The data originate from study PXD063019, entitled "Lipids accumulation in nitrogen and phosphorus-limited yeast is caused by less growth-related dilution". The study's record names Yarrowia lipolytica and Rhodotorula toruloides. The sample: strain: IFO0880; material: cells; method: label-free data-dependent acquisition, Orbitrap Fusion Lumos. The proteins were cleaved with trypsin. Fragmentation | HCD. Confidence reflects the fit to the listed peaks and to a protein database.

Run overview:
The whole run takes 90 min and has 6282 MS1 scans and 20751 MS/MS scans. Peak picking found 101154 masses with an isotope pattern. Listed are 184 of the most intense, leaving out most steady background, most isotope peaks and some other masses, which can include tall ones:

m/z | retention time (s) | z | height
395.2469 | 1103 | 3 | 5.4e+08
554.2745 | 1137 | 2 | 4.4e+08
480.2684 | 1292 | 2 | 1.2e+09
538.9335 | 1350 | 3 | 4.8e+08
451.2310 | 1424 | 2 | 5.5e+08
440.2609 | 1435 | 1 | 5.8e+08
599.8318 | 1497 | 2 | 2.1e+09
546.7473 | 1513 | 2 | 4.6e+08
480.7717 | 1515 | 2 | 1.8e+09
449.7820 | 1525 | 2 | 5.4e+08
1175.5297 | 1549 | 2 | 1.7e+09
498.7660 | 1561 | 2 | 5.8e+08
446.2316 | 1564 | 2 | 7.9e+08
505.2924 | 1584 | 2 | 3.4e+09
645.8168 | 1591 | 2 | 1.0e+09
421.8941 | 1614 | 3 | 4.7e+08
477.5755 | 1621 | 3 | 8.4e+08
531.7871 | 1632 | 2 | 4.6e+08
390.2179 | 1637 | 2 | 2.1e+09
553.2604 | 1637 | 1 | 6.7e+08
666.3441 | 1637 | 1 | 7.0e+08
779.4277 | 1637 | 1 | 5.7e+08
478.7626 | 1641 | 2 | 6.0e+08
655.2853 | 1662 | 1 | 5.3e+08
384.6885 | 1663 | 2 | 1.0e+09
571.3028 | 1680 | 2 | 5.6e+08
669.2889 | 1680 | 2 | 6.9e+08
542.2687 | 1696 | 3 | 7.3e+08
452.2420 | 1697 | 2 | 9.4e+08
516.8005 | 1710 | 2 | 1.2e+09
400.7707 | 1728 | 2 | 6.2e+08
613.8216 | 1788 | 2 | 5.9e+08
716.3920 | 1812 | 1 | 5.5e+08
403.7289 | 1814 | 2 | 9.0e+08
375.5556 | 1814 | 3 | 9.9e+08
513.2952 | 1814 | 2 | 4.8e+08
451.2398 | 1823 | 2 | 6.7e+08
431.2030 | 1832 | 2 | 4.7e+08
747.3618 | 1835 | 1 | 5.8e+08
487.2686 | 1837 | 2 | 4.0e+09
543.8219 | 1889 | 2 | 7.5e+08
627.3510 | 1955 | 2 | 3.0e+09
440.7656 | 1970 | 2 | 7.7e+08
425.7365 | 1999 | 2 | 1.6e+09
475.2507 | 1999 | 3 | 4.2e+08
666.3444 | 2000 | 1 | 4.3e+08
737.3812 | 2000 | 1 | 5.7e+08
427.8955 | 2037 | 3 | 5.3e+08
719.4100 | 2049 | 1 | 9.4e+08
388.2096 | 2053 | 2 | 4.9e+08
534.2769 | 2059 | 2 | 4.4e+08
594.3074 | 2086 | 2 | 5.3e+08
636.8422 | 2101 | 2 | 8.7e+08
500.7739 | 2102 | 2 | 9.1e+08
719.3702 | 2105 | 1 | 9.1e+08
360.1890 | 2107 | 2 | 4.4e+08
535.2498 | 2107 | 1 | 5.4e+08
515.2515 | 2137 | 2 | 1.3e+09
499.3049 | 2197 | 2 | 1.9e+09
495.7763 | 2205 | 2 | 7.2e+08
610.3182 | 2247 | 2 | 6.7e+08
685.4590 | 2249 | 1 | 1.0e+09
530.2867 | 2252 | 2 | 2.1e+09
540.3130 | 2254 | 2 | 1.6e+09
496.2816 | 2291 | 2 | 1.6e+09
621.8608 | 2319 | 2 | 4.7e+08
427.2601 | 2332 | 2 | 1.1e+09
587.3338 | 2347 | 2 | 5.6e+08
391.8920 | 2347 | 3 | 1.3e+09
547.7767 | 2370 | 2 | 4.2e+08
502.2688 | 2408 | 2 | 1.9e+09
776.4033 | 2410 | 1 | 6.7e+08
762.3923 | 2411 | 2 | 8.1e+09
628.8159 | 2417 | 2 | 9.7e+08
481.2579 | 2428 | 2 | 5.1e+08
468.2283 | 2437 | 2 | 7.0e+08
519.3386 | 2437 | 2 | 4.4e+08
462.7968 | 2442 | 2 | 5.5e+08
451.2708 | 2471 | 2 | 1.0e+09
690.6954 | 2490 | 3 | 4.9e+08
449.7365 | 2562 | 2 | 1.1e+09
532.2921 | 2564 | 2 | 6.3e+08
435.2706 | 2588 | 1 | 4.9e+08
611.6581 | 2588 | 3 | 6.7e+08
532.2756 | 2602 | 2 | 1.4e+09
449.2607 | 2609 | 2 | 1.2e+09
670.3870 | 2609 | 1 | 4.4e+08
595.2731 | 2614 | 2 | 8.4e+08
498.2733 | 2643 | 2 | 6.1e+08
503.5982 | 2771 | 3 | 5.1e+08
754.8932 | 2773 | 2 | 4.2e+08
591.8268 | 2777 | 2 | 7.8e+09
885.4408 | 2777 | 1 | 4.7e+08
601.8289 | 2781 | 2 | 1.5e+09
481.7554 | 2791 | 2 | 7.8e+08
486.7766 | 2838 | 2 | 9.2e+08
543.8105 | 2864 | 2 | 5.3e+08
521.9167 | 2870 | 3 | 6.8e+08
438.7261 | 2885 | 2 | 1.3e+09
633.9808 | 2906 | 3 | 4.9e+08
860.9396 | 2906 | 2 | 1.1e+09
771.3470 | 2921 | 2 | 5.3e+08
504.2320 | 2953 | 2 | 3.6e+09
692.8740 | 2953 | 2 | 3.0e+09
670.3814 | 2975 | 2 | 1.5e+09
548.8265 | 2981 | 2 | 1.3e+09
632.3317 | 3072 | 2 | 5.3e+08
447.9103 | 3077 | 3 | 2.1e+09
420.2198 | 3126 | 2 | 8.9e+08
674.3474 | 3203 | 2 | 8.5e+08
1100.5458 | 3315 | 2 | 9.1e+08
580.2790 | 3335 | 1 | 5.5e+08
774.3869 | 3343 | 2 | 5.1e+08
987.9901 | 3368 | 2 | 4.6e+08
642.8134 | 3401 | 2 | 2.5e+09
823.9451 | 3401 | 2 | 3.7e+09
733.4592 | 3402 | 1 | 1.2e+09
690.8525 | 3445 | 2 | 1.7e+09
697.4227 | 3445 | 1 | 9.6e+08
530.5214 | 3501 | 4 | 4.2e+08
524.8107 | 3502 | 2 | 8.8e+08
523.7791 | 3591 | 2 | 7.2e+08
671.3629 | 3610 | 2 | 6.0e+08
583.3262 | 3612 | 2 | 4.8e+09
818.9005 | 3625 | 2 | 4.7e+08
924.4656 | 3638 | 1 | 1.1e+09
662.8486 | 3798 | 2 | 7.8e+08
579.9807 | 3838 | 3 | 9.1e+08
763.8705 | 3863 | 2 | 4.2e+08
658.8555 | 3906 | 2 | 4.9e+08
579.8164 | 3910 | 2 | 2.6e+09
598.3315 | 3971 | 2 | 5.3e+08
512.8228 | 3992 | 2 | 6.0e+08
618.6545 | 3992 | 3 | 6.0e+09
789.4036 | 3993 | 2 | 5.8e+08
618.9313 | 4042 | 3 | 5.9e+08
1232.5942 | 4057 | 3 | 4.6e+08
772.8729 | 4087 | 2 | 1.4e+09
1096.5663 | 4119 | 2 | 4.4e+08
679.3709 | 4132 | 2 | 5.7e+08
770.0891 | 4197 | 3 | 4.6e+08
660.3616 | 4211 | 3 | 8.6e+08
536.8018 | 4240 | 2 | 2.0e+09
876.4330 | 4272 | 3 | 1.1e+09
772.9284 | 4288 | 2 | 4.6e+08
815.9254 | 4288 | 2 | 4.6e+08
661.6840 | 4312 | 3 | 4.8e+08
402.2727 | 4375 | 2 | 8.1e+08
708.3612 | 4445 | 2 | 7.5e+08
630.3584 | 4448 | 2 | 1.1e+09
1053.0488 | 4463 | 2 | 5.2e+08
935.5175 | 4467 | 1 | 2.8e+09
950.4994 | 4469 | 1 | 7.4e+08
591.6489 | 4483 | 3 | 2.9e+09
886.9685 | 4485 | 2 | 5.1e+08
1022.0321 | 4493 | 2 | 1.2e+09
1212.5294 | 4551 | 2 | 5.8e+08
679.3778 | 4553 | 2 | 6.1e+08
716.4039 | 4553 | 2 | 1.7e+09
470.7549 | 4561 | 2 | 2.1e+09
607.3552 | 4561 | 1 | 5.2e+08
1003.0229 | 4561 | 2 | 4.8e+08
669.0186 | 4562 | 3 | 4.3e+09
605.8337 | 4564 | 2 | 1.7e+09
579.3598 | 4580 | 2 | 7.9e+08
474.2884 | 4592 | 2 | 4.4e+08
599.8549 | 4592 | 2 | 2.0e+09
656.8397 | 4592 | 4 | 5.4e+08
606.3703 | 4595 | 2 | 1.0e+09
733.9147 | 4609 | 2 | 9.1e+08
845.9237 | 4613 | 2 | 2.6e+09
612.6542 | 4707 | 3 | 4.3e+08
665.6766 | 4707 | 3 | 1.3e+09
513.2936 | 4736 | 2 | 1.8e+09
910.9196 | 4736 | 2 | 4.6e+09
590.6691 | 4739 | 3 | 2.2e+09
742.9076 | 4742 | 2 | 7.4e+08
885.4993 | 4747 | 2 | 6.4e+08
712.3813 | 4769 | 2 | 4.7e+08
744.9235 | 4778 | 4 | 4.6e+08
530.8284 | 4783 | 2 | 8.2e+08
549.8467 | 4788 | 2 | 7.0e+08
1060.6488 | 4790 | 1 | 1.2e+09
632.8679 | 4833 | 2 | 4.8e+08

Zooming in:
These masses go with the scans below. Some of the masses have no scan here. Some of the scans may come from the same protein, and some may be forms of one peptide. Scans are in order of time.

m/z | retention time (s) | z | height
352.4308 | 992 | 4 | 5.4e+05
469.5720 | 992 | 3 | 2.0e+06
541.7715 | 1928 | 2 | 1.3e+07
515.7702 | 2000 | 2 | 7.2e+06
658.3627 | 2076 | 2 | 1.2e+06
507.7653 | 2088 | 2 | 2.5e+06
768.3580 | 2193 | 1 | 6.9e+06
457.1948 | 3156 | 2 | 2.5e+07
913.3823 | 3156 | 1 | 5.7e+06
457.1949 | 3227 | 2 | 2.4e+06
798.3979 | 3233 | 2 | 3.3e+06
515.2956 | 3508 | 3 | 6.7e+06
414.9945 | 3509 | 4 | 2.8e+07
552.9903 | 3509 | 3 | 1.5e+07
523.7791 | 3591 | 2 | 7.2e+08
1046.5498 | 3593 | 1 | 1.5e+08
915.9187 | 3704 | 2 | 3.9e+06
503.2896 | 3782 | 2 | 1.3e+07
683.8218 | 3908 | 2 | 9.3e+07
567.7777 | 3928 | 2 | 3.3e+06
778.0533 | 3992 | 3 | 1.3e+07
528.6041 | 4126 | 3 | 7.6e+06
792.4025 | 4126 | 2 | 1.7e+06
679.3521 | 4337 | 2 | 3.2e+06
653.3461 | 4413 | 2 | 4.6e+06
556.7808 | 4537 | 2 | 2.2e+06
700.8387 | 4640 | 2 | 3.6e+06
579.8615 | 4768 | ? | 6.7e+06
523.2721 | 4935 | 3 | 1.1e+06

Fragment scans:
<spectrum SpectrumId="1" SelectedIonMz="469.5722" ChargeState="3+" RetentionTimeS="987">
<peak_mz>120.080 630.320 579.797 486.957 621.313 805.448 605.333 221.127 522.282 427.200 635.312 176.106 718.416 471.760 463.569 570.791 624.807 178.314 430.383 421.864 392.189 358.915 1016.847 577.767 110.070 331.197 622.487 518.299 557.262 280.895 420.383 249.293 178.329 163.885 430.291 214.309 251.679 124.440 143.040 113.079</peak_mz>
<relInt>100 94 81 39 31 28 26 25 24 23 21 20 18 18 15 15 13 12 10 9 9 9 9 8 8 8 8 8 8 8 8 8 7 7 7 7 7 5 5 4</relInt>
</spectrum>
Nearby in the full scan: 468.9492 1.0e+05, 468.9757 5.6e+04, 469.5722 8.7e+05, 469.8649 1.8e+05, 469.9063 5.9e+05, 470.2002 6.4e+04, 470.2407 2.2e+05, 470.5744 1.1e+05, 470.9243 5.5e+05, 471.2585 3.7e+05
Candidate peptides:
1) FTDTHSLSQSRK (99%)
Fragment assignments: 518.299 (y4), 605.333 (y5), 718.416 (y6), 805.448 (y7), 471.760 (y8 2+), 522.282 (y9 2+), 579.797 (y10 2+), 630.320 (y11 2+), 570.791 (y10-H2O 2+), 621.313 (y11-H2O 2+), 221.127 (a2), 463.569 (precursor-H2O 3+), 110.070 (imm(H)), 120.080 (imm(F))

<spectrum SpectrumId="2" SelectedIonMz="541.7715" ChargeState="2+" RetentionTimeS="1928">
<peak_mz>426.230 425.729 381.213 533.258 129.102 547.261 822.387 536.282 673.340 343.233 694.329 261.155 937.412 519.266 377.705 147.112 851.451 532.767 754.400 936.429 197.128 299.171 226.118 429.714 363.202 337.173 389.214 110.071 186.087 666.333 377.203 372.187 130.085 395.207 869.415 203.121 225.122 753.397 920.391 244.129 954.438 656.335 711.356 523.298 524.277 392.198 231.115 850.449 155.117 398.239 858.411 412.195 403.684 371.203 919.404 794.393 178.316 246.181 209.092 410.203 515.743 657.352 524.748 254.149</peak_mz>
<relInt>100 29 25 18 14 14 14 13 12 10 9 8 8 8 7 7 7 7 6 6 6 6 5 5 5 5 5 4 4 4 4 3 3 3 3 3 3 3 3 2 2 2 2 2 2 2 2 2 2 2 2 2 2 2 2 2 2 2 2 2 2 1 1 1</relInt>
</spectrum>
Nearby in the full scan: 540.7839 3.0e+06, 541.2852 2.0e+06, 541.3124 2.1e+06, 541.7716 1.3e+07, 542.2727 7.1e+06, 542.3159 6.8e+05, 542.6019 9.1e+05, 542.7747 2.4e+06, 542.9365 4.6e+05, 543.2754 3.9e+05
Candidate peptides:
1) [-17.0265]-QLGQHFQNK (99%)
Fragment assignments: 147.112 (y1), 261.155 (y2), 389.214 (y3), 536.282 (y4), 673.340 (y5), 337.173 (y5 2+), 858.411 (y7), 429.714 (y7 2+), 225.122 (b2), 410.203 (b4), 547.261 (b5), 694.329 (b6), 822.387 (b7), 936.429 (b8), 129.102 (y1-H2O), 130.085 (y1-NH3), 244.129 (y2-NH3), 371.203 (y3-H2O), 372.187 (y3-NH3), 919.404 (b8-NH3), 197.128 (a2), 254.149 (a3), 519.266 (a5), 666.333 (a6), 794.393 (a7), 532.767 (precursor-H2O 2+), 533.258 (precursor-NH3 2+), 299.171 (LGQ internal), 110.071 (imm(H))

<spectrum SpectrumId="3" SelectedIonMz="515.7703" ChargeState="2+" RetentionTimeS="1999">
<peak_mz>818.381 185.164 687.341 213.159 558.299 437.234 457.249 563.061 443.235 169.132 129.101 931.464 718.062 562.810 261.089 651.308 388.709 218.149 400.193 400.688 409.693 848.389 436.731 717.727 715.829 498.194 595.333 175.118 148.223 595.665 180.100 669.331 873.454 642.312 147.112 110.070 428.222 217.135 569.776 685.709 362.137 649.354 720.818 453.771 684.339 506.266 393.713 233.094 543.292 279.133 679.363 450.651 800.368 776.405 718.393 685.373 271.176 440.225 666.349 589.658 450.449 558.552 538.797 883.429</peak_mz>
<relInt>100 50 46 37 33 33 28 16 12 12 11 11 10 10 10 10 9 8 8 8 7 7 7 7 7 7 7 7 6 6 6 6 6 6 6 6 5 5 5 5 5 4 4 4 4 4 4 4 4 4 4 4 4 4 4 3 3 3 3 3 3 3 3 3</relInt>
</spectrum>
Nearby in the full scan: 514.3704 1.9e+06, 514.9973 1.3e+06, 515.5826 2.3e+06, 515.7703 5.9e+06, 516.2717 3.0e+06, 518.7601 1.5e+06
Candidate peptides:
1) VLMETPANR (99%)
Fragment assignments: 175.118 (y1), 457.249 (y4), 558.299 (y5), 687.341 (y6), 818.381 (y7), 409.693 (y7 2+), 931.464 (y8), 213.159 (b2), 440.225 (y4-NH3), 669.331 (y6-H2O), 800.368 (y7-H2O), 400.688 (y7-H2O 2+), 185.164 (a2), 233.094 (ME-CO internal), 261.089 (ME internal), 362.137 (MET internal)

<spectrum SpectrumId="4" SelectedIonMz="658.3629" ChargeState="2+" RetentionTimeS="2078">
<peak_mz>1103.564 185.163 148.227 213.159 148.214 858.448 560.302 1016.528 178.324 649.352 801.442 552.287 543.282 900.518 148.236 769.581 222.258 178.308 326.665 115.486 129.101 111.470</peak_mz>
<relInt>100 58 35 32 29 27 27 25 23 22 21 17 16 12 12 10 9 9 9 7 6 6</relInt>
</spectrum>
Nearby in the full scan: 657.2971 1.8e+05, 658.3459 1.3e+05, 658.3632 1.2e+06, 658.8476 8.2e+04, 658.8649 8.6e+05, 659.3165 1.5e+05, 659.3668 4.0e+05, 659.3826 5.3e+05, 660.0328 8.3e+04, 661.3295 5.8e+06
Candidate peptides:
1) VLSGTAQVGQEVK (90%)
Fragment assignments: 560.302 (y5), 1016.528 (y10), 1103.564 (y11), 552.287 (y11 2+), 213.159 (b2), 129.101 (y1-H2O), 185.163 (a2), 649.352 (precursor-H2O 2+)

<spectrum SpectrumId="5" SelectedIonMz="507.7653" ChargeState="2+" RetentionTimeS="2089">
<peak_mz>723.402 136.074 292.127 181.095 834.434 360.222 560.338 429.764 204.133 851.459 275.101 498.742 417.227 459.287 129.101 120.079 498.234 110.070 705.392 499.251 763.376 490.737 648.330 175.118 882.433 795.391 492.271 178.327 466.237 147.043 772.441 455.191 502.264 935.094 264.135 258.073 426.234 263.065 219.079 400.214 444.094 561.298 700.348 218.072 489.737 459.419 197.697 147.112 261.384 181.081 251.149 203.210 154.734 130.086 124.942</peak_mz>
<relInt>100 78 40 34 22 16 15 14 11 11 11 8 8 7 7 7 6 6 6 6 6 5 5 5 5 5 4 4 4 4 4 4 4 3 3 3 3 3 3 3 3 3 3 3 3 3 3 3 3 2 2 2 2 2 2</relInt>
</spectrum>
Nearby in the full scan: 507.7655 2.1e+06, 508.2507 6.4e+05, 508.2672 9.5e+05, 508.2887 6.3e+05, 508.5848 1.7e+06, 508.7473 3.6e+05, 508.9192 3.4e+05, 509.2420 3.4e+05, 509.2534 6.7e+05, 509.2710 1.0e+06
Candidate peptides:
1) YQYTVGVGK (99%)
Fragment assignments: 147.112 (y1), 204.133 (y2), 360.222 (y4), 459.287 (y5), 560.338 (y6), 723.402 (y7), 851.459 (y8), 426.234 (y8 2+), 292.127 (b2), 455.191 (b3), 129.101 (y1-H2O), 130.086 (y1-NH3), 705.392 (y7-H2O), 834.434 (y8-NH3), 417.227 (y8-H2O 2+), 275.101 (b2-NH3), 264.135 (a2), 499.251 (precursor-NH3 2+), 136.074 (imm(Y))

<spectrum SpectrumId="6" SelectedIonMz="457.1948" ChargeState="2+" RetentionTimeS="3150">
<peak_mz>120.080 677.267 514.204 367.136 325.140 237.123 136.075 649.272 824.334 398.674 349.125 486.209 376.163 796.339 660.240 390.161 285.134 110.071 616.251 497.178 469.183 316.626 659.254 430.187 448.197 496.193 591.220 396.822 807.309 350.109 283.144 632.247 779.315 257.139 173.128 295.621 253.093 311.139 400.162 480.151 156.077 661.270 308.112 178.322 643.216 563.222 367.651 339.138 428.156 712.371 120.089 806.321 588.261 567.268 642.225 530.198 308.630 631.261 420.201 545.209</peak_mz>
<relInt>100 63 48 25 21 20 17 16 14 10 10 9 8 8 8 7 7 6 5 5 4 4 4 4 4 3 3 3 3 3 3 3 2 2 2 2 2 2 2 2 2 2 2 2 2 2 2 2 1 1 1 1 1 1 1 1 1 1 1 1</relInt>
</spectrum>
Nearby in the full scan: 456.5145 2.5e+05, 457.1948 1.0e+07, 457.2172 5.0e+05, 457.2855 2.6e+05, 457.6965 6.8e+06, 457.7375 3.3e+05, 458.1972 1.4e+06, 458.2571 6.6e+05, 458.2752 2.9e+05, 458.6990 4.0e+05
Candidate peptides:
1) NDHFYFA (90%)
Fragment assignments: 237.123 (y2), 367.136 (b3), 514.204 (b4), 677.267 (b5), 339.138 (b5 2+), 824.334 (b6), 349.125 (b3-H2O), 350.109 (b3-NH3), 496.193 (b4-H2O), 497.178 (b4-NH3), 659.254 (b5-H2O), 660.240 (b5-NH3), 806.321 (b6-H2O), 807.309 (b6-NH3), 486.209 (a4), 649.272 (a5), 796.339 (a6), 253.093 (DH internal), 257.139 (HF-CO internal), 283.144 (FY-CO internal), 285.134 (HF internal), 311.139 (FY internal), 400.162 (DHF internal), 448.197 (HFY internal), 563.222 (DHFY internal), 110.071 (imm(H)), 120.080 (imm(F)), 136.075 (imm(Y))

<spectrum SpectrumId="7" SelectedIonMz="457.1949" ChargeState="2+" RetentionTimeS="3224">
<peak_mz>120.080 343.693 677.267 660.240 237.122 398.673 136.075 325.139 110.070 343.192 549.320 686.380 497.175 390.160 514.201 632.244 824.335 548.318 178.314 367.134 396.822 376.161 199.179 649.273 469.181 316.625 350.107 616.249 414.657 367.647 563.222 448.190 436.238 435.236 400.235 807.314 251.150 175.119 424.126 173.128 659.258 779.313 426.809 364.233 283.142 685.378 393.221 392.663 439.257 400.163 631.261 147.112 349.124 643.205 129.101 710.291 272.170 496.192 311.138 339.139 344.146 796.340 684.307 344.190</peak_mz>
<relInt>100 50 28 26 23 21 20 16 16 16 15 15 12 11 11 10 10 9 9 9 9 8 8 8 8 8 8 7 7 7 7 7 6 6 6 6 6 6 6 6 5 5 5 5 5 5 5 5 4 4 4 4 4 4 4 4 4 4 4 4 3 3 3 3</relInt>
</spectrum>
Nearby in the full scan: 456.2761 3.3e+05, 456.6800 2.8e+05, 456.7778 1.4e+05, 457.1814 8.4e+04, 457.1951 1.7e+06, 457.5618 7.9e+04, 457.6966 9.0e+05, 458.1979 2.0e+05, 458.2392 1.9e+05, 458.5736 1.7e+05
Same precursor as scan 6. Recurring here: scan 6's b3, b4, b5, b5 2+, b6 and y2.
Candidate peptides:
1) NDHFYFA (90%)
Fragment assignments: 237.122 (y2), 684.307 (y5), 367.134 (b3), 514.201 (b4), 677.267 (b5), 339.139 (b5 2+), 824.335 (b6), 349.124 (b3-H2O), 350.107 (b3-NH3), 496.192 (b4-H2O), 497.175 (b4-NH3), 659.258 (b5-H2O), 660.240 (b5-NH3), 807.314 (b6-NH3), 649.273 (a5), 796.340 (a6), 448.190 (precursor-H2O 2+), 283.142 (FY-CO internal), 311.138 (FY internal), 563.222 (DHFY internal), 110.070 (imm(H)), 120.080 (imm(F)), 136.075 (imm(Y))

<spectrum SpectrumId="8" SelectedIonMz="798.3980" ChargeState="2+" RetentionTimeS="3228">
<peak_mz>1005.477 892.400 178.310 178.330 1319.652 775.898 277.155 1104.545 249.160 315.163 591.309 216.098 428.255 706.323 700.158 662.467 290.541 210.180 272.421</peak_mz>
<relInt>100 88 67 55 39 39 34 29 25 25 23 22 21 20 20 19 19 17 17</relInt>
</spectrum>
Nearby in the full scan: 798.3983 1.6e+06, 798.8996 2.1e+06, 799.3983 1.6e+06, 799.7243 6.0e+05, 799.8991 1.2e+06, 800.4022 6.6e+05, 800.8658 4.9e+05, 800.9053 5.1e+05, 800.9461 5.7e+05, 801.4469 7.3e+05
Candidate peptides:
1) LYSQVIGEDTDSLR (90%)
Fragment assignments: 706.323 (y6), 892.400 (y8), 1104.545 (y10), 1319.652 (y12), 277.155 (b2), 591.309 (b5), 1005.477 (b9), 249.160 (a2), 216.098 (SQ internal), 315.163 (SQV internal)

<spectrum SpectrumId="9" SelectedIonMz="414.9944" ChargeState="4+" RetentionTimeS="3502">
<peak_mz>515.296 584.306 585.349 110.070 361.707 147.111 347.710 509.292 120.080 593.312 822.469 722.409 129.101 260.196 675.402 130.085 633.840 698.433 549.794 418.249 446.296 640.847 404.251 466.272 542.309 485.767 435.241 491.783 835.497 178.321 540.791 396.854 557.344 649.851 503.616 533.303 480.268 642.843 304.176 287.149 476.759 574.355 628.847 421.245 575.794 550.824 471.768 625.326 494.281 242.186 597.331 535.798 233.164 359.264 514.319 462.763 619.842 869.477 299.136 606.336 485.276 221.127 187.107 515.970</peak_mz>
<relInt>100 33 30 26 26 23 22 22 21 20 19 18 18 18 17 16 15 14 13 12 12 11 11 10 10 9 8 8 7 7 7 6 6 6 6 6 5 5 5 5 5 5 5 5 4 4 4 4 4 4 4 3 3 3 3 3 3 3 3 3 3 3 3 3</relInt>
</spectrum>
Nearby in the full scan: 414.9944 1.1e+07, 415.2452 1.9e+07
Candidate peptides:
1) IFRPIAHFTQSVLK (99%)
Fragment assignments: 147.111 (y1), 260.196 (y2), 359.264 (y3), 446.296 (y4), 574.355 (y5), 675.402 (y6), 822.469 (y7), 480.268 (y8 2+), 466.272 (y12 3+), 515.296 (y13 3+), 698.433 (b6), 835.497 (b7), 418.249 (b7 2+), 491.783 (b8 2+), 542.309 (b9 2+), 606.336 (b10 2+), 649.851 (b11 2+), 129.101 (y1-H2O), 130.085 (y1-NH3), 242.186 (y2-H2O), 533.303 (b9-H2O 2+), 597.331 (b10-H2O 2+), 640.847 (b11-H2O 2+), 233.164 (a2), 187.107 (SV internal), 304.176 (FR internal), 110.070 (imm(H)), 120.080 (imm(F))

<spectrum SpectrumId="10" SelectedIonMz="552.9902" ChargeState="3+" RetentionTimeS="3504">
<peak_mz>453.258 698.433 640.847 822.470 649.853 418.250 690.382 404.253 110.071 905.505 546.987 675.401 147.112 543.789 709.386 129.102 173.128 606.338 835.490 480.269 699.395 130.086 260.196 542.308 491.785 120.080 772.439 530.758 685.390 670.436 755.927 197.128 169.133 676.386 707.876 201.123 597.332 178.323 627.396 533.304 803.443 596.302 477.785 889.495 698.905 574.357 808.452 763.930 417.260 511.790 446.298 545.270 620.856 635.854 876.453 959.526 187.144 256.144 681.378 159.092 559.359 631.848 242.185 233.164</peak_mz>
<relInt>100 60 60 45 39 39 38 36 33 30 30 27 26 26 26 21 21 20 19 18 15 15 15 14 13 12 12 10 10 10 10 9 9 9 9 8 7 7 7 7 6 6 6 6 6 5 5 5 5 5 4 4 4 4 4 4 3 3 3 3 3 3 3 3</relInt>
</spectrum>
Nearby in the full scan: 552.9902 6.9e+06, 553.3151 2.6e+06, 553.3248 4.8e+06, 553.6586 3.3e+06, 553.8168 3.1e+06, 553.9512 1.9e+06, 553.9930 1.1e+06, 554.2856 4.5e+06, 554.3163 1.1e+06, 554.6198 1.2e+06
The same neutral mass as scan 9, in a different charge state and at about the same time. Recurring here: scan 9's b11 2+, y1, y2, y4, y5, y6, y7 and y8 2+.
Candidate peptides:
1) IFRPIAHFTQSVLK (99%)
Fragment assignments: 147.112 (y1), 260.196 (y2), 446.298 (y4), 574.357 (y5), 675.401 (y6), 822.470 (y7), 959.526 (y8), 480.269 (y8 2+), 620.856 (y11 2+), 698.905 (y12 2+), 772.439 (y13 2+), 417.260 (b3), 627.396 (b5), 698.433 (b6), 835.490 (b7), 418.250 (b7 2+), 491.785 (b8 2+), 542.308 (b9 2+), 606.338 (b10 2+), 649.853 (b11 2+), 755.927 (b13 2+), 129.102 (y1-H2O), 130.086 (y1-NH3), 242.185 (y2-H2O), 763.930 (y13-NH3 2+), 533.304 (b9-H2O 2+), 597.332 (b10-H2O 2+), 640.847 (b11-H2O 2+), 690.382 (b12-H2O 2+), 233.164 (a2), 670.436 (a6), 546.987 (precursor-H2O 3+), 110.071 (imm(H)), 120.080 (imm(F))

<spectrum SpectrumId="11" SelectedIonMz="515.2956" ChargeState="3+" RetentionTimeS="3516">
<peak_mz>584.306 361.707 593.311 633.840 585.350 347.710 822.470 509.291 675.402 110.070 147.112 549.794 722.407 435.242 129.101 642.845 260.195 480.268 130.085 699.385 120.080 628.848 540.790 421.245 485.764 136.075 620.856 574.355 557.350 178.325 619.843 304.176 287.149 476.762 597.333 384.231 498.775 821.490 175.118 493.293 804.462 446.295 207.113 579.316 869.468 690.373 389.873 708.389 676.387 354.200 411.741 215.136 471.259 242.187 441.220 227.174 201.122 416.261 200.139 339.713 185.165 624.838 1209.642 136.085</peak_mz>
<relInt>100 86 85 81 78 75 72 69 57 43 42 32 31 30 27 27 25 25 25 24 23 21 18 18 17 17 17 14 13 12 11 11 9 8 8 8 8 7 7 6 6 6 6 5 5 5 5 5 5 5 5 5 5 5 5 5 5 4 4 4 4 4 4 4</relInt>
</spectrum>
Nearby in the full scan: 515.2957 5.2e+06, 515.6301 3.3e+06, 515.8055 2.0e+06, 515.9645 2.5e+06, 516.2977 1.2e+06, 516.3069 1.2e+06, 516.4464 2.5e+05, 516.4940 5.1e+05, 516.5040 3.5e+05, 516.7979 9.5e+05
Compared with scan 9, the neutral mass is about 113.08 Da lighter. The two peak together, so the shorter may have broken off the longer in the ion source. Recurring here: that scan's y1, y2, y4, y5, y6, y7 and y8 2+. Shifted by that mass, divided by the ion's charge: that scan's b6 to 585.350 (b5 here), b7 to 722.407 (b6 here), b7 2+ to 361.707 (b6 2+ here), b8 2+ to 435.242 (b7 2+ here), b9 2+ to 485.764 (b8 2+ here).
Candidate peptides:
1) FRPIAHFTQSVLK (99%)
Fragment assignments: 147.112 (y1), 260.195 (y2), 446.295 (y4), 574.355 (y5), 675.402 (y6), 822.470 (y7), 411.741 (y7 2+), 480.268 (y8 2+), 620.856 (y11 2+), 304.176 (b2), 585.350 (b5), 722.407 (b6), 361.707 (b6 2+), 869.468 (b7), 435.242 (b7 2+), 485.764 (b8 2+), 549.794 (b9 2+), 593.311 (b10 2+), 642.845 (b11 2+), 699.385 (b12 2+), 129.101 (y1-H2O), 130.085 (y1-NH3), 242.187 (y2-H2O), 215.136 (y4-NH3 2+), 804.462 (y7-H2O), 471.259 (y8-H2O 2+), 287.149 (b2-NH3), 476.762 (b8-H2O 2+), 540.790 (b9-H2O 2+), 584.306 (b10-H2O 2+), 633.840 (b11-H2O 2+), 509.291 (precursor-H2O 3+), 110.070 (imm(H)), 120.080 (imm(F))

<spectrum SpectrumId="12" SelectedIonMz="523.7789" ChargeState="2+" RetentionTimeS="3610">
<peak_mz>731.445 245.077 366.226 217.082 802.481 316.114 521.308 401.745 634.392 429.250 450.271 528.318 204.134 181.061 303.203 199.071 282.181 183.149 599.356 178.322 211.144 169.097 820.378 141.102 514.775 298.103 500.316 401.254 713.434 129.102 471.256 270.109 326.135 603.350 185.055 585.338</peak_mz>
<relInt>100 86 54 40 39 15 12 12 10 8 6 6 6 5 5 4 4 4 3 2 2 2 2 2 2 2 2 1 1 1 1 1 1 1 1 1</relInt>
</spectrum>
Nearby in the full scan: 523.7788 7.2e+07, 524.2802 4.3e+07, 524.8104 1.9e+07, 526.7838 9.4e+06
Candidate peptides:
1) DEAPLAFVGK (99%)
Fragment assignments: 204.134 (y2), 303.203 (y3), 450.271 (y4), 521.308 (y5), 634.392 (y6), 731.445 (y7), 366.226 (y7 2+), 802.481 (y8), 401.745 (y8 2+), 245.077 (b2), 316.114 (b3), 129.102 (y1-H2O), 298.103 (b3-H2O), 217.082 (a2), 514.775 (precursor-H2O 2+), 141.102 (AP-CO internal), 169.097 (AP internal), 183.149 (PL-CO internal), 211.144 (PL internal), 282.181 (APL internal), 429.250 (PLAF internal), 528.318 (PLAFV internal), 585.338 (PLAFVG internal)

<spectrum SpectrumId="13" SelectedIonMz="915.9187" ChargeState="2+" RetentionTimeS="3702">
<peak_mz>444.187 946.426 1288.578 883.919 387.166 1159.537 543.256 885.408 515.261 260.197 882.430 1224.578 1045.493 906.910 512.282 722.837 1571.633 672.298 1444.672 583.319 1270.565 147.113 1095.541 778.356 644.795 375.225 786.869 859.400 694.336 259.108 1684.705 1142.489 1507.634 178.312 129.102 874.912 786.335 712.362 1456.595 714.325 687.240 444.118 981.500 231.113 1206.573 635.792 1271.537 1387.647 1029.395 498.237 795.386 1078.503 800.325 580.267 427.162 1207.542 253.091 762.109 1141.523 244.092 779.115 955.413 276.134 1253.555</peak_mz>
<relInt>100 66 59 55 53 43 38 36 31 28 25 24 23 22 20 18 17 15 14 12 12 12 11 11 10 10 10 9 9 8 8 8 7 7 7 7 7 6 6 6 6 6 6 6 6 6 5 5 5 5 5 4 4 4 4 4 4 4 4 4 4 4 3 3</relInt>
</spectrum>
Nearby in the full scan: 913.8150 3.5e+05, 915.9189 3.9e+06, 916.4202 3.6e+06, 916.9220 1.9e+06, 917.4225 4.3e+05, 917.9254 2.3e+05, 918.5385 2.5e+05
Candidate peptides:
1) [-17.0265]-QFQGVENVSM[+15.9949]EAHDLK (99%)
Fragment assignments: 147.113 (y1), 260.197 (y2), 375.225 (y3), 512.282 (y4), 583.319 (y5), 712.362 (y6), 859.400 (y7), 946.426 (y8), 1045.493 (y9), 1159.537 (y10), 580.267 (y10 2+), 1288.578 (y11), 644.795 (y11 2+), 1387.647 (y12), 694.336 (y12 2+), 1444.672 (y13), 722.837 (y13 2+), 786.869 (y14 2+), 259.108 (b2), 387.166 (b3), 444.187 (b4), 543.256 (b5), 672.298 (b6), 786.335 (b7), 885.408 (b8), 1571.633 (b14), 1684.705 (b15), 129.102 (y1-H2O), 882.430 (y8-CH4SO), 981.500 (y9-CH4SO), 1095.541 (y10-CH4SO), 1141.523 (y10-H2O), 1224.578 (y11-CH4SO), 1270.565 (y11-H2O), 635.792 (y11-H2O 2+), 714.325 (y13-NH3 2+), 778.356 (y14-NH3 2+), 427.162 (b4-NH3), 955.413 (b9-NH3), 1507.634 (b14-CH4SO), 231.113 (a2), 515.261 (a5), 883.919 (precursor-CH4SO 2+), 906.910 (precursor-H2O 2+), 244.092 (EN internal), 253.091 (HD internal), 276.134 (FQ internal)

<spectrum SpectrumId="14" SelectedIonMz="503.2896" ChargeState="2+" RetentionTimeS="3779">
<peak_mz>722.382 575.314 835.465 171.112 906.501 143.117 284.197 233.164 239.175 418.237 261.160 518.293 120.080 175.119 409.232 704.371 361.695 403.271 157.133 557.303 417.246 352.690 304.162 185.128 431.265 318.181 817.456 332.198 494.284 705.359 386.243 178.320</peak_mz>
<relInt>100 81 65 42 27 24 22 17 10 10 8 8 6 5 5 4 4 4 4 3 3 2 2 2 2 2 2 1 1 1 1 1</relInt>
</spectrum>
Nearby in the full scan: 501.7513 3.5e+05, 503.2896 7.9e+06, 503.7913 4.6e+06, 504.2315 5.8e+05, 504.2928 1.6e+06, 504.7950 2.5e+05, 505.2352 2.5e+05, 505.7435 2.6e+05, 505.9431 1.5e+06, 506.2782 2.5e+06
Candidate peptides:
1) VALFGTLER (99%)
Fragment assignments: 175.119 (y1), 304.162 (y2), 417.246 (y3), 518.293 (y4), 575.314 (y5), 722.382 (y6), 361.695 (y6 2+), 835.465 (y7), 418.237 (y7 2+), 906.501 (y8), 171.112 (b2), 284.197 (b3), 431.265 (b4), 557.303 (y5-H2O), 704.371 (y6-H2O), 705.359 (y6-NH3), 352.690 (y6-H2O 2+), 817.456 (y7-H2O), 409.232 (y7-H2O 2+), 143.117 (a2), 403.271 (a4), 494.284 (precursor-H2O 2+), 157.133 (AL-CO internal), 185.128 (AL internal), 233.164 (LF-CO internal), 261.160 (LF internal), 318.181 (LFG internal), 332.198 (ALF internal), 120.080 (imm(F))

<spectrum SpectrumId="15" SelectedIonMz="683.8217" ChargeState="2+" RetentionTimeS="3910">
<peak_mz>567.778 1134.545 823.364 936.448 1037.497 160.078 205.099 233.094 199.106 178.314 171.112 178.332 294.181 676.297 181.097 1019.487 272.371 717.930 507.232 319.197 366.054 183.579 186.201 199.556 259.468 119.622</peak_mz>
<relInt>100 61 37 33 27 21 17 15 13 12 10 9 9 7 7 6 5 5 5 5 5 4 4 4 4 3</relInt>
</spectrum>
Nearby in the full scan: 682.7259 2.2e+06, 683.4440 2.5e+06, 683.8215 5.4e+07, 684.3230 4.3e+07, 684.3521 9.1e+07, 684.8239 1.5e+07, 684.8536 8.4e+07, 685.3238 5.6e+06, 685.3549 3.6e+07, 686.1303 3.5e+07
Candidate peptides:
1) MTPTIFC[+125.0477]ETAK (99%)
Fragment assignments: 319.197 (y3), 676.297 (y5), 823.364 (y6), 936.448 (y7), 1037.497 (y8), 1134.545 (y9), 567.778 (y9 2+), 233.094 (b2), 1019.487 (y8-H2O), 205.099 (a2), 171.112 (TP-CO internal), 181.097 (TP-H2O internal), 199.106 (TP internal)

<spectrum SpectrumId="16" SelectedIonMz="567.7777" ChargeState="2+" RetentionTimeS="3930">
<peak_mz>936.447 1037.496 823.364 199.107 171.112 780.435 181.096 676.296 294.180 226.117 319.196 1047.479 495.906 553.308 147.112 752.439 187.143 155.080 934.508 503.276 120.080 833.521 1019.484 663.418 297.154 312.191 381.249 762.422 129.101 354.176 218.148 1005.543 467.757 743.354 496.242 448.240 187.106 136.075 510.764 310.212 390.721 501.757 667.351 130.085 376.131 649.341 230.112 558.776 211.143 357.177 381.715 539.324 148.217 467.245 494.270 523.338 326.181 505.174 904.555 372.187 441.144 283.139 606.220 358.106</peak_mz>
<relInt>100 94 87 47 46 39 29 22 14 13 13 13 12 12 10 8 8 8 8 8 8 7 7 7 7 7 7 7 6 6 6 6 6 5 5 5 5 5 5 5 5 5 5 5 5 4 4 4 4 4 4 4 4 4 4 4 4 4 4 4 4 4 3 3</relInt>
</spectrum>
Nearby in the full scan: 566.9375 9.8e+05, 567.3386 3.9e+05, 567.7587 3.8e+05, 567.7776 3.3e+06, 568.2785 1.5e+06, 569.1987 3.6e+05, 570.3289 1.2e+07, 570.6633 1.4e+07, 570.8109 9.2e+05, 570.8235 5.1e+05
Relative to scan 15, this peptide measures about 232.09 Da lighter. Recurring here: that scan's y3, y5, y6, y7 and y8.
Candidate peptides:
1) PTIFC[+125.0477]ETAK (99%)
Fragment assignments: 147.112 (y1), 218.148 (y2), 319.196 (y3), 448.240 (y4), 676.296 (y5), 823.364 (y6), 936.447 (y7), 1037.496 (y8), 199.107 (b2), 312.191 (b3), 129.101 (y1-H2O), 130.085 (y1-NH3), 1019.484 (y8-H2O), 181.096 (b2-H2O), 294.180 (b3-H2O), 171.112 (a2), 558.776 (precursor-H2O 2+), 358.106 (C[+125.0477]E internal), 376.131 (FC[+125.0477] internal), 505.174 (FC[+125.0477]E internal), 606.220 (FC[+125.0477]ET internal), 120.080 (imm(F))

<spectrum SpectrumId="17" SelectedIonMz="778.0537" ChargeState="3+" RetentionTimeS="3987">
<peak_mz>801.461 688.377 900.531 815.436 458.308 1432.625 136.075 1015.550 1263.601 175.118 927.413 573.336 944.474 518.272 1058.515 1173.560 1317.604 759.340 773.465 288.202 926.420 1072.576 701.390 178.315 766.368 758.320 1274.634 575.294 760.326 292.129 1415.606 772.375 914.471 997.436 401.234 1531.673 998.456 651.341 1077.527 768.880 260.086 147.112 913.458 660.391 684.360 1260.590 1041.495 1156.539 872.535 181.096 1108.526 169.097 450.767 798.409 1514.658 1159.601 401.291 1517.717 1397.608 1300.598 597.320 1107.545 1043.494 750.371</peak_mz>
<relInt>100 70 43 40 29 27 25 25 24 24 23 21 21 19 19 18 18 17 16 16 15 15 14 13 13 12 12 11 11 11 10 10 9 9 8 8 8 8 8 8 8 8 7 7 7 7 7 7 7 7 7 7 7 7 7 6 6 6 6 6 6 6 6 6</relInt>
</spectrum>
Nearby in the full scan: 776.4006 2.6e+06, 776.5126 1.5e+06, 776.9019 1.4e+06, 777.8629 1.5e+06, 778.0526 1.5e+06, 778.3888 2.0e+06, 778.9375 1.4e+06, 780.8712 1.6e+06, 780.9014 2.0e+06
Candidate peptides:
1) RFVDGLIVDGSDNENQDGLIR (99%)
Fragment assignments: 175.118 (y1), 288.202 (y2), 401.291 (y3), 458.308 (y4), 573.336 (y5), 701.390 (y6), 815.436 (y7), 944.474 (y8), 1058.515 (y9), 1173.560 (y10), 1260.590 (y11), 1317.604 (y12), 1432.625 (y13), 518.272 (b4), 575.294 (b5), 688.377 (b6), 801.461 (b7), 401.234 (b7 2+), 900.531 (b8), 450.767 (b8 2+), 1015.550 (b9), 1072.576 (b10), 1159.601 (b11), 1274.634 (b12), 1517.717 (b14), 684.360 (y6-NH3), 798.409 (y7-NH3), 1041.495 (y9-NH3), 1415.606 (y13-NH3), 1514.658 (y14-NH3), 773.465 (a7), 872.535 (a8), 772.375 (precursor-NH3 3+), 260.086 (DGS internal)

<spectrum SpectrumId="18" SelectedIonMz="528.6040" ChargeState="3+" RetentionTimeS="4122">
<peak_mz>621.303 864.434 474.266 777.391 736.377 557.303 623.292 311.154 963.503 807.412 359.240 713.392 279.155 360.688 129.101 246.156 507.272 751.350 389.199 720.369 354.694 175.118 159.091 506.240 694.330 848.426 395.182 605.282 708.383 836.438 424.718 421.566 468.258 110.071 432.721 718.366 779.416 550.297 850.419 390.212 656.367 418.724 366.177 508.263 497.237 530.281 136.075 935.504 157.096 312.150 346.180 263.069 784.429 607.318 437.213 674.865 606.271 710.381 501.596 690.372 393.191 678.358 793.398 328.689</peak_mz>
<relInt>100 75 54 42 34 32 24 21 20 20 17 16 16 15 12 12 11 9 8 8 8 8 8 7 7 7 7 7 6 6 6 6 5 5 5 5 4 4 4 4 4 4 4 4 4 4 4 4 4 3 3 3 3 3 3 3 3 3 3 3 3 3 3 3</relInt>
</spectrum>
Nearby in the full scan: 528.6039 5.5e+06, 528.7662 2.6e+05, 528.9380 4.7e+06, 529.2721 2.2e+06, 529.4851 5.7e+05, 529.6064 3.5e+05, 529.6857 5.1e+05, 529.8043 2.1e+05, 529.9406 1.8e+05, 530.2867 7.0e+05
Candidate peptides:
1) WAHLDIAGVM[+15.9949]DLAR (98%)
Fragment assignments: 175.118 (y1), 246.156 (y2), 359.240 (y3), 474.266 (y4), 621.303 (y5), 311.154 (y5 2+), 720.369 (y6), 360.688 (y6 2+), 777.391 (y7), 389.199 (y7 2+), 848.426 (y8), 424.718 (y8 2+), 395.182 (b3), 508.263 (b4), 623.292 (b5), 312.150 (b5 2+), 736.377 (b6), 807.412 (b7), 864.434 (b8), 432.721 (b8 2+), 963.503 (b9), 557.303 (y5-CH4SO), 279.155 (y5-CH4SO 2+), 656.367 (y6-CH4SO), 328.689 (y6-CH4SO 2+), 713.392 (y7-CH4SO), 784.429 (y8-CH4SO), 605.282 (b5-H2O), 718.366 (b6-H2O), 708.383 (a6), 779.416 (a7), 836.438 (a8), 935.504 (a9), 507.272 (precursor-CH4SO 3+), 129.101 (GV-CO internal), 157.096 (GV internal), 263.069 (M[+15.9949]D internal), 366.177 (HLD internal), 437.213 (AHLD internal), 110.071 (imm(H)), 159.091 (imm(W))

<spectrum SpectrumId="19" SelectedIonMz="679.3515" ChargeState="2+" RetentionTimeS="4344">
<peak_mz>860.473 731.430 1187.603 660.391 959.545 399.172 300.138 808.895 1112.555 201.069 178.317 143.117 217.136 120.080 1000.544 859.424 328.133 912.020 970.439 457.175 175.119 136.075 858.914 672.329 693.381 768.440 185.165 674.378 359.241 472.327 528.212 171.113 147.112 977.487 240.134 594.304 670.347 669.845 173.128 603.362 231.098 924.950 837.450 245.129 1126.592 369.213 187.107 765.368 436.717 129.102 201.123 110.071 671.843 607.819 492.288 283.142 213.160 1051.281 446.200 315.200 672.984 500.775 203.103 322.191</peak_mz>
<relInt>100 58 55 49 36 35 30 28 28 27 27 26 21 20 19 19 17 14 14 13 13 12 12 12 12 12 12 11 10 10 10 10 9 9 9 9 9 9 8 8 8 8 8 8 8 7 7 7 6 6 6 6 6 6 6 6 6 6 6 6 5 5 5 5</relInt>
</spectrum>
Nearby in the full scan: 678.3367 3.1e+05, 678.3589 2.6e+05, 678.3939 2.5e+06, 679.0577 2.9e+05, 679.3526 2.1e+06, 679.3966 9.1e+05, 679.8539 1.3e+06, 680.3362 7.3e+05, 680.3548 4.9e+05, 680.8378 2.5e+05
Candidate peptides:
1) AVC[+125.0477]VEAGMIALR (99%)
Fragment assignments: 175.119 (y1), 359.241 (y3), 472.327 (y4), 603.362 (y5), 660.391 (y6), 731.430 (y7), 860.473 (y8), 959.545 (y9), 1187.603 (y10), 594.304 (y10 2+), 171.113 (b2), 399.172 (b3), 322.191 (y6-NH3 2+), 143.117 (a2), 670.347 (precursor-H2O 2+), 300.138 (VC[+125.0477]-CO internal), 328.133 (VC[+125.0477] internal), 457.175 (C[+125.0477]VE internal), 528.212 (C[+125.0477]VEA internal)

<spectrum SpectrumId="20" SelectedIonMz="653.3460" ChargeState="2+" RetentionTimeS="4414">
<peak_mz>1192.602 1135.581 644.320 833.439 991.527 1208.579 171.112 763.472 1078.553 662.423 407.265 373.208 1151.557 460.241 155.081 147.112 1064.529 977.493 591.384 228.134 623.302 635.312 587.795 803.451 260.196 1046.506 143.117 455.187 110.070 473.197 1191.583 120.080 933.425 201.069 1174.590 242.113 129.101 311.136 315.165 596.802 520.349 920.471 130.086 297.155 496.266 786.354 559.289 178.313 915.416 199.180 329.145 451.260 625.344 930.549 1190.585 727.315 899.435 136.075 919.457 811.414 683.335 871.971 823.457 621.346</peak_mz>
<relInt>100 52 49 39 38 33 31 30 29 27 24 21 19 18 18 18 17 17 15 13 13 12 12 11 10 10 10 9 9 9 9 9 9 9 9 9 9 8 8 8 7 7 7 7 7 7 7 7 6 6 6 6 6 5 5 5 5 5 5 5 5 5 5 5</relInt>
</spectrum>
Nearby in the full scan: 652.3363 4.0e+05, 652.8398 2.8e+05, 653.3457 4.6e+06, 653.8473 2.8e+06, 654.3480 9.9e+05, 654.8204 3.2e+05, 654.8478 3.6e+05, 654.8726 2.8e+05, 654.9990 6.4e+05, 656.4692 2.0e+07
Candidate peptides:
1) LGGSC[+125.0477]TAAIFLK (99%)
Fragment assignments: 147.112 (y1), 260.196 (y2), 407.265 (y3), 520.349 (y4), 591.384 (y5), 662.423 (y6), 763.472 (y7), 991.527 (y8), 496.266 (y8 2+), 1078.553 (y9), 1135.581 (y10), 1192.602 (y11), 596.802 (y11 2+), 171.112 (b2), 228.134 (b3), 315.165 (b4), 786.354 (b8), 899.435 (b9), 1046.506 (b10), 129.101 (y1-H2O), 130.086 (y1-NH3), 559.289 (y10-H2O 2+), 1174.590 (y11-H2O), 587.795 (y11-H2O 2+), 297.155 (b4-H2O), 143.117 (a2), 120.080 (imm(F))

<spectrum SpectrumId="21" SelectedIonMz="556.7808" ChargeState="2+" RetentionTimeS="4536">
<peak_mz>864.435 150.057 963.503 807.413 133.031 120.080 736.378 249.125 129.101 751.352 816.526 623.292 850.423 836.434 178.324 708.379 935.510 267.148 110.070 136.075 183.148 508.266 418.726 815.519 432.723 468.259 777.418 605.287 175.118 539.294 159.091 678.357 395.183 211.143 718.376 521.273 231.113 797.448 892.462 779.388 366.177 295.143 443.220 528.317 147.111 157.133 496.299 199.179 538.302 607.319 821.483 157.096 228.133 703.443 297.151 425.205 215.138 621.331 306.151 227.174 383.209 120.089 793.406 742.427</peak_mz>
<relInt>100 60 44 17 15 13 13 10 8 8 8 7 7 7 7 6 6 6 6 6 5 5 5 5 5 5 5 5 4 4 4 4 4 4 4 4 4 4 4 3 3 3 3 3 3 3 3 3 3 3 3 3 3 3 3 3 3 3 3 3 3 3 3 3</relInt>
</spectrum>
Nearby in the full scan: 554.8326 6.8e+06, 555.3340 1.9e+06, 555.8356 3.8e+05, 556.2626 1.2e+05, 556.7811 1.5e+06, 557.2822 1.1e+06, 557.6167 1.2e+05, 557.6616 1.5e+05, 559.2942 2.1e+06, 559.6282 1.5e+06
Relative to scan 18, the neutral mass is about 471.24 Da lighter. Shared peaks include scan 18's b3, b4, b5, b6, b7, b8, b8 2+ and b9. Shifted by that mass: scan 18's y5 to 150.057 (y1 here), y6 to 249.125 (y2 here), y7 to 306.151 (y3 here).
Candidate peptides:
1) WAHLDIAGVM (99%)
Fragment assignments: 150.057 (y1), 249.125 (y2), 306.151 (y3), 605.287 (y6), 718.376 (y7), 395.183 (b3), 508.266 (b4), 623.292 (b5), 736.378 (b6), 807.413 (b7), 864.435 (b8), 432.723 (b8 2+), 963.503 (b9), 708.379 (a6), 836.434 (a8), 935.510 (a9), 129.101 (GV-CO internal), 157.096 (GV internal), 228.133 (AGV internal), 366.177 (HLD internal), 110.070 (imm(H)), 159.091 (imm(W))

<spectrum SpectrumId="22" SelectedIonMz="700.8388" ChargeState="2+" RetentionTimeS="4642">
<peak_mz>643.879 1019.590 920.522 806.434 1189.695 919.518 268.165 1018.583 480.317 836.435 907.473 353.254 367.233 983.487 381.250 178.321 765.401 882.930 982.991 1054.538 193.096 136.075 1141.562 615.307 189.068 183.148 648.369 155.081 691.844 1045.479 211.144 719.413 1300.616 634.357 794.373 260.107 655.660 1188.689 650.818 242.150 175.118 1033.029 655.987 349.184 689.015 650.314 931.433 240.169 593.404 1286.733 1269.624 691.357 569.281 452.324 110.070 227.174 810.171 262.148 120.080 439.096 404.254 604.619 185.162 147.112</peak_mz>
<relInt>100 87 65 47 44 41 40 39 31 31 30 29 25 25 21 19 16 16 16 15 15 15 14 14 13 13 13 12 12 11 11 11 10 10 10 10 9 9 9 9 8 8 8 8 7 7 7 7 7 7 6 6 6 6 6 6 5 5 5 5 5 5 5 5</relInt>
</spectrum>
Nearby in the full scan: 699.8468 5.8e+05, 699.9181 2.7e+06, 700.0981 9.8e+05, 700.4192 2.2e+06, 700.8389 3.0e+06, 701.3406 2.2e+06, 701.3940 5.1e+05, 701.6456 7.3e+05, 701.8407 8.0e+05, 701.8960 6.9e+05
Candidate peptides:
1) MGASFAAMMVSGIK (99%)
Fragment assignments: 147.112 (y1), 404.254 (y4), 634.357 (y6), 765.401 (y7), 836.435 (y8), 907.473 (y9), 1054.538 (y10), 1141.562 (y11), 1269.624 (y13), 189.068 (b2), 260.107 (b3), 691.844 (precursor-H2O 2+), 120.080 (imm(F))
Apparently also in the isolation window: LPGIVISASVLSSR (2+), giving 175.118 (y1), 211.144 (b2), 262.148 (y2), 268.165 (b3), 349.184 (y3), 381.250 (b4), 480.317 (b5), 593.404 (b6), 648.369 (y6), 806.434 (y8), 919.518 (y9), 1018.583 (y10), 1188.689 (y12)

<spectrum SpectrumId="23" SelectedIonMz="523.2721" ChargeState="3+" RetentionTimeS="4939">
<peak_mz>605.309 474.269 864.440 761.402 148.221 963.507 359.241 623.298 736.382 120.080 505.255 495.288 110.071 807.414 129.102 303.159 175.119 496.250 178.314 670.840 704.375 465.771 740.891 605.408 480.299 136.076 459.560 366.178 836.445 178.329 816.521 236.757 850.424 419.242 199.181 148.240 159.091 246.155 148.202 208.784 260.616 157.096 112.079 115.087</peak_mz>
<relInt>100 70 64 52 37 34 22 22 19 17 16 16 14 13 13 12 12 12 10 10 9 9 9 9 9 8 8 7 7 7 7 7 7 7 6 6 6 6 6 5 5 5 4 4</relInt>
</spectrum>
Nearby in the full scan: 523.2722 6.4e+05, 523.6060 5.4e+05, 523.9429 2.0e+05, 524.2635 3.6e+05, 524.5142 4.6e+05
Compared with scan 18, the neutral mass is about 16.00 Da lighter. Shared peaks include that scan's b6, b7, b8, b9, y1, y2, y3 and y4. Moved by the same mass, divided by the ion's charge: scan 18's y5 to 605.309, y5 2+ to 303.159, y6 to 704.375, y7 to 761.402.
Candidate peptides:
1) WAHLDIAGVMDLAR (99%)
Fragment assignments: 175.119 (y1), 246.155 (y2), 359.241 (y3), 474.269 (y4), 605.309 (y5), 303.159 (y5 2+), 704.375 (y6), 761.402 (y7), 623.298 (b5), 736.382 (b6), 807.414 (b7), 864.440 (b8), 963.507 (b9), 836.445 (a8), 129.102 (GV-CO internal), 157.096 (GV internal), 366.178 (HLD internal), 110.071 (imm(H)), 159.091 (imm(W))

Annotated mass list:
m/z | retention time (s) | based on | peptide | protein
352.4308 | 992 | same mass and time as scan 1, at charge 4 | FTDTHSLSQSRK | P-loop containing nucleoside triphosphate hydrolase protein (A0A0K3CR32)
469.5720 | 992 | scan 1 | FTDTHSLSQSRK | P-loop containing nucleoside triphosphate hydrolase protein (A0A0K3CR32)
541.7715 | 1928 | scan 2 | [-17.0265]-QLGQHFQNK | P-loop containing nucleoside triphosphate hydrolase protein (A0A0K3CR32)
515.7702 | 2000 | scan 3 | VLMETPANR | Cytosol aminopeptidase family, catalytic domain-domain containing protein (A0A2T0AFA6)
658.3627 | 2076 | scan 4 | VLSGTAQVGQEVK | P-loop containing nucleoside triphosphate hydrolase protein (A0A0K3CR32)
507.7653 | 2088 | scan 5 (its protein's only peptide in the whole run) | YQYTVGVGK | Uncharacterized protein (A0A0K3C961) (rests on one peptide)
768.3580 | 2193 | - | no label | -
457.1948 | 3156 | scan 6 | NDHFYFA | 26S proteasome regulatory subunit 6A (A0A061BK70)
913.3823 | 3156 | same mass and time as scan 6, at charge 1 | NDHFYFA | 26S proteasome regulatory subunit 6A (A0A061BK70)
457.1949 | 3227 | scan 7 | NDHFYFA | 26S proteasome regulatory subunit 6A (A0A061BK70)
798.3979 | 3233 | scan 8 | LYSQVIGEDTDSLR | P-loop containing nucleoside triphosphate hydrolase protein (A0A0K3CR32)
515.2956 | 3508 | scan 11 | FRPIAHFTQSVLK | P-loop containing nucleoside triphosphate hydrolase protein (A0A0K3CR32)
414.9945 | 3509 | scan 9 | IFRPIAHFTQSVLK | P-loop containing nucleoside triphosphate hydrolase protein (A0A0K3CR32)
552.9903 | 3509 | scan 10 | IFRPIAHFTQSVLK | P-loop containing nucleoside triphosphate hydrolase protein (A0A0K3CR32)
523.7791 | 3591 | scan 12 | DEAPLAFVGK | Cytosol aminopeptidase family, catalytic domain-domain containing protein (A0A2T0AFA6)
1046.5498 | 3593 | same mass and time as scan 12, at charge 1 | DEAPLAFVGK | Cytosol aminopeptidase family, catalytic domain-domain containing protein (A0A2T0AFA6)
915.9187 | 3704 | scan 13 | [-17.0265]-QFQGVENVSM[+15.9949]EAHDLK | Cytosol aminopeptidase family, catalytic domain-domain containing protein (A0A2T0AFA6)
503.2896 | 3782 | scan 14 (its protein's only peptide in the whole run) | VALFGTLER | FMN binding protein (A0A511KEP7) (rests on one peptide)
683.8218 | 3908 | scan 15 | MTPTIFC[+125.0477]ETAK | Cytosol aminopeptidase family, catalytic domain-domain containing protein (A0A2T0AFA6)
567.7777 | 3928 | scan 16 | PTIFC[+125.0477]ETAK | Cytosol aminopeptidase family, catalytic domain-domain containing protein (A0A2T0AFA6)
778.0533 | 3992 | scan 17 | RFVDGLIVDGSDNENQDGLIR | Cytosol aminopeptidase family, catalytic domain-domain containing protein (A0A2T0AFA6)
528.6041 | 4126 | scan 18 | WAHLDIAGVM[+15.9949]DLAR | Cytosol aminopeptidase family, catalytic domain-domain containing protein (A0A2T0AFA6)
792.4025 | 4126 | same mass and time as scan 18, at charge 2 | WAHLDIAGVM[+15.9949]DLAR | Cytosol aminopeptidase family, catalytic domain-domain containing protein (A0A2T0AFA6)
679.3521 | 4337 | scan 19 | AVC[+125.0477]VEAGMIALR | 26S proteasome regulatory subunit 6A (A0A061BK70)
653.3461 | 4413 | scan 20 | LGGSC[+125.0477]TAAIFLK | Cytosol aminopeptidase family, catalytic domain-domain containing protein (A0A2T0AFA6)
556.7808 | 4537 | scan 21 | WAHLDIAGVM | Cytosol aminopeptidase family, catalytic domain-domain containing protein (A0A2T0AFA6)
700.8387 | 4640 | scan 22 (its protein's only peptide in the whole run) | MGASFAAMMVSGIK | Thiazole biosynthetic enzyme (A0A0K3CNT2) (rests on one peptide)
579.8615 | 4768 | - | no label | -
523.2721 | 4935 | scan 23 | WAHLDIAGVMDLAR | Cytosol aminopeptidase family, catalytic domain-domain containing protein (A0A2T0AFA6)

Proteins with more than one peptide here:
- Scans 1, 2, 4, 8, 9, 10 and 11: 6 peptides of P-loop containing nucleoside triphosphate hydrolase protein (FGENESH: predicted gene_11.23, A0A0K3CR32). These scans cover residues 177-188, 389-402, 505-517, 586-599 and 723-731 of its 980 residues.
- Scans 3, 12, 13, 15, 16, 17, 18, 20, 21 and 23: 9 peptides of Cytosol aminopeptidase family, catalytic domain-domain containing protein (AAT19DRAFT_12096, A0A2T0AFA6). These scans cover residues 197-216, 218-233, 268-277 and 452-498 of its 526 residues.
- Scans 6, 7 and 19: 2 peptides of 26S proteasome regulatory subunit 6A (RHTO0S_34e00474g, A0A061BK70). These scans cover residues 421-432 and 456-462 of its 462 residues.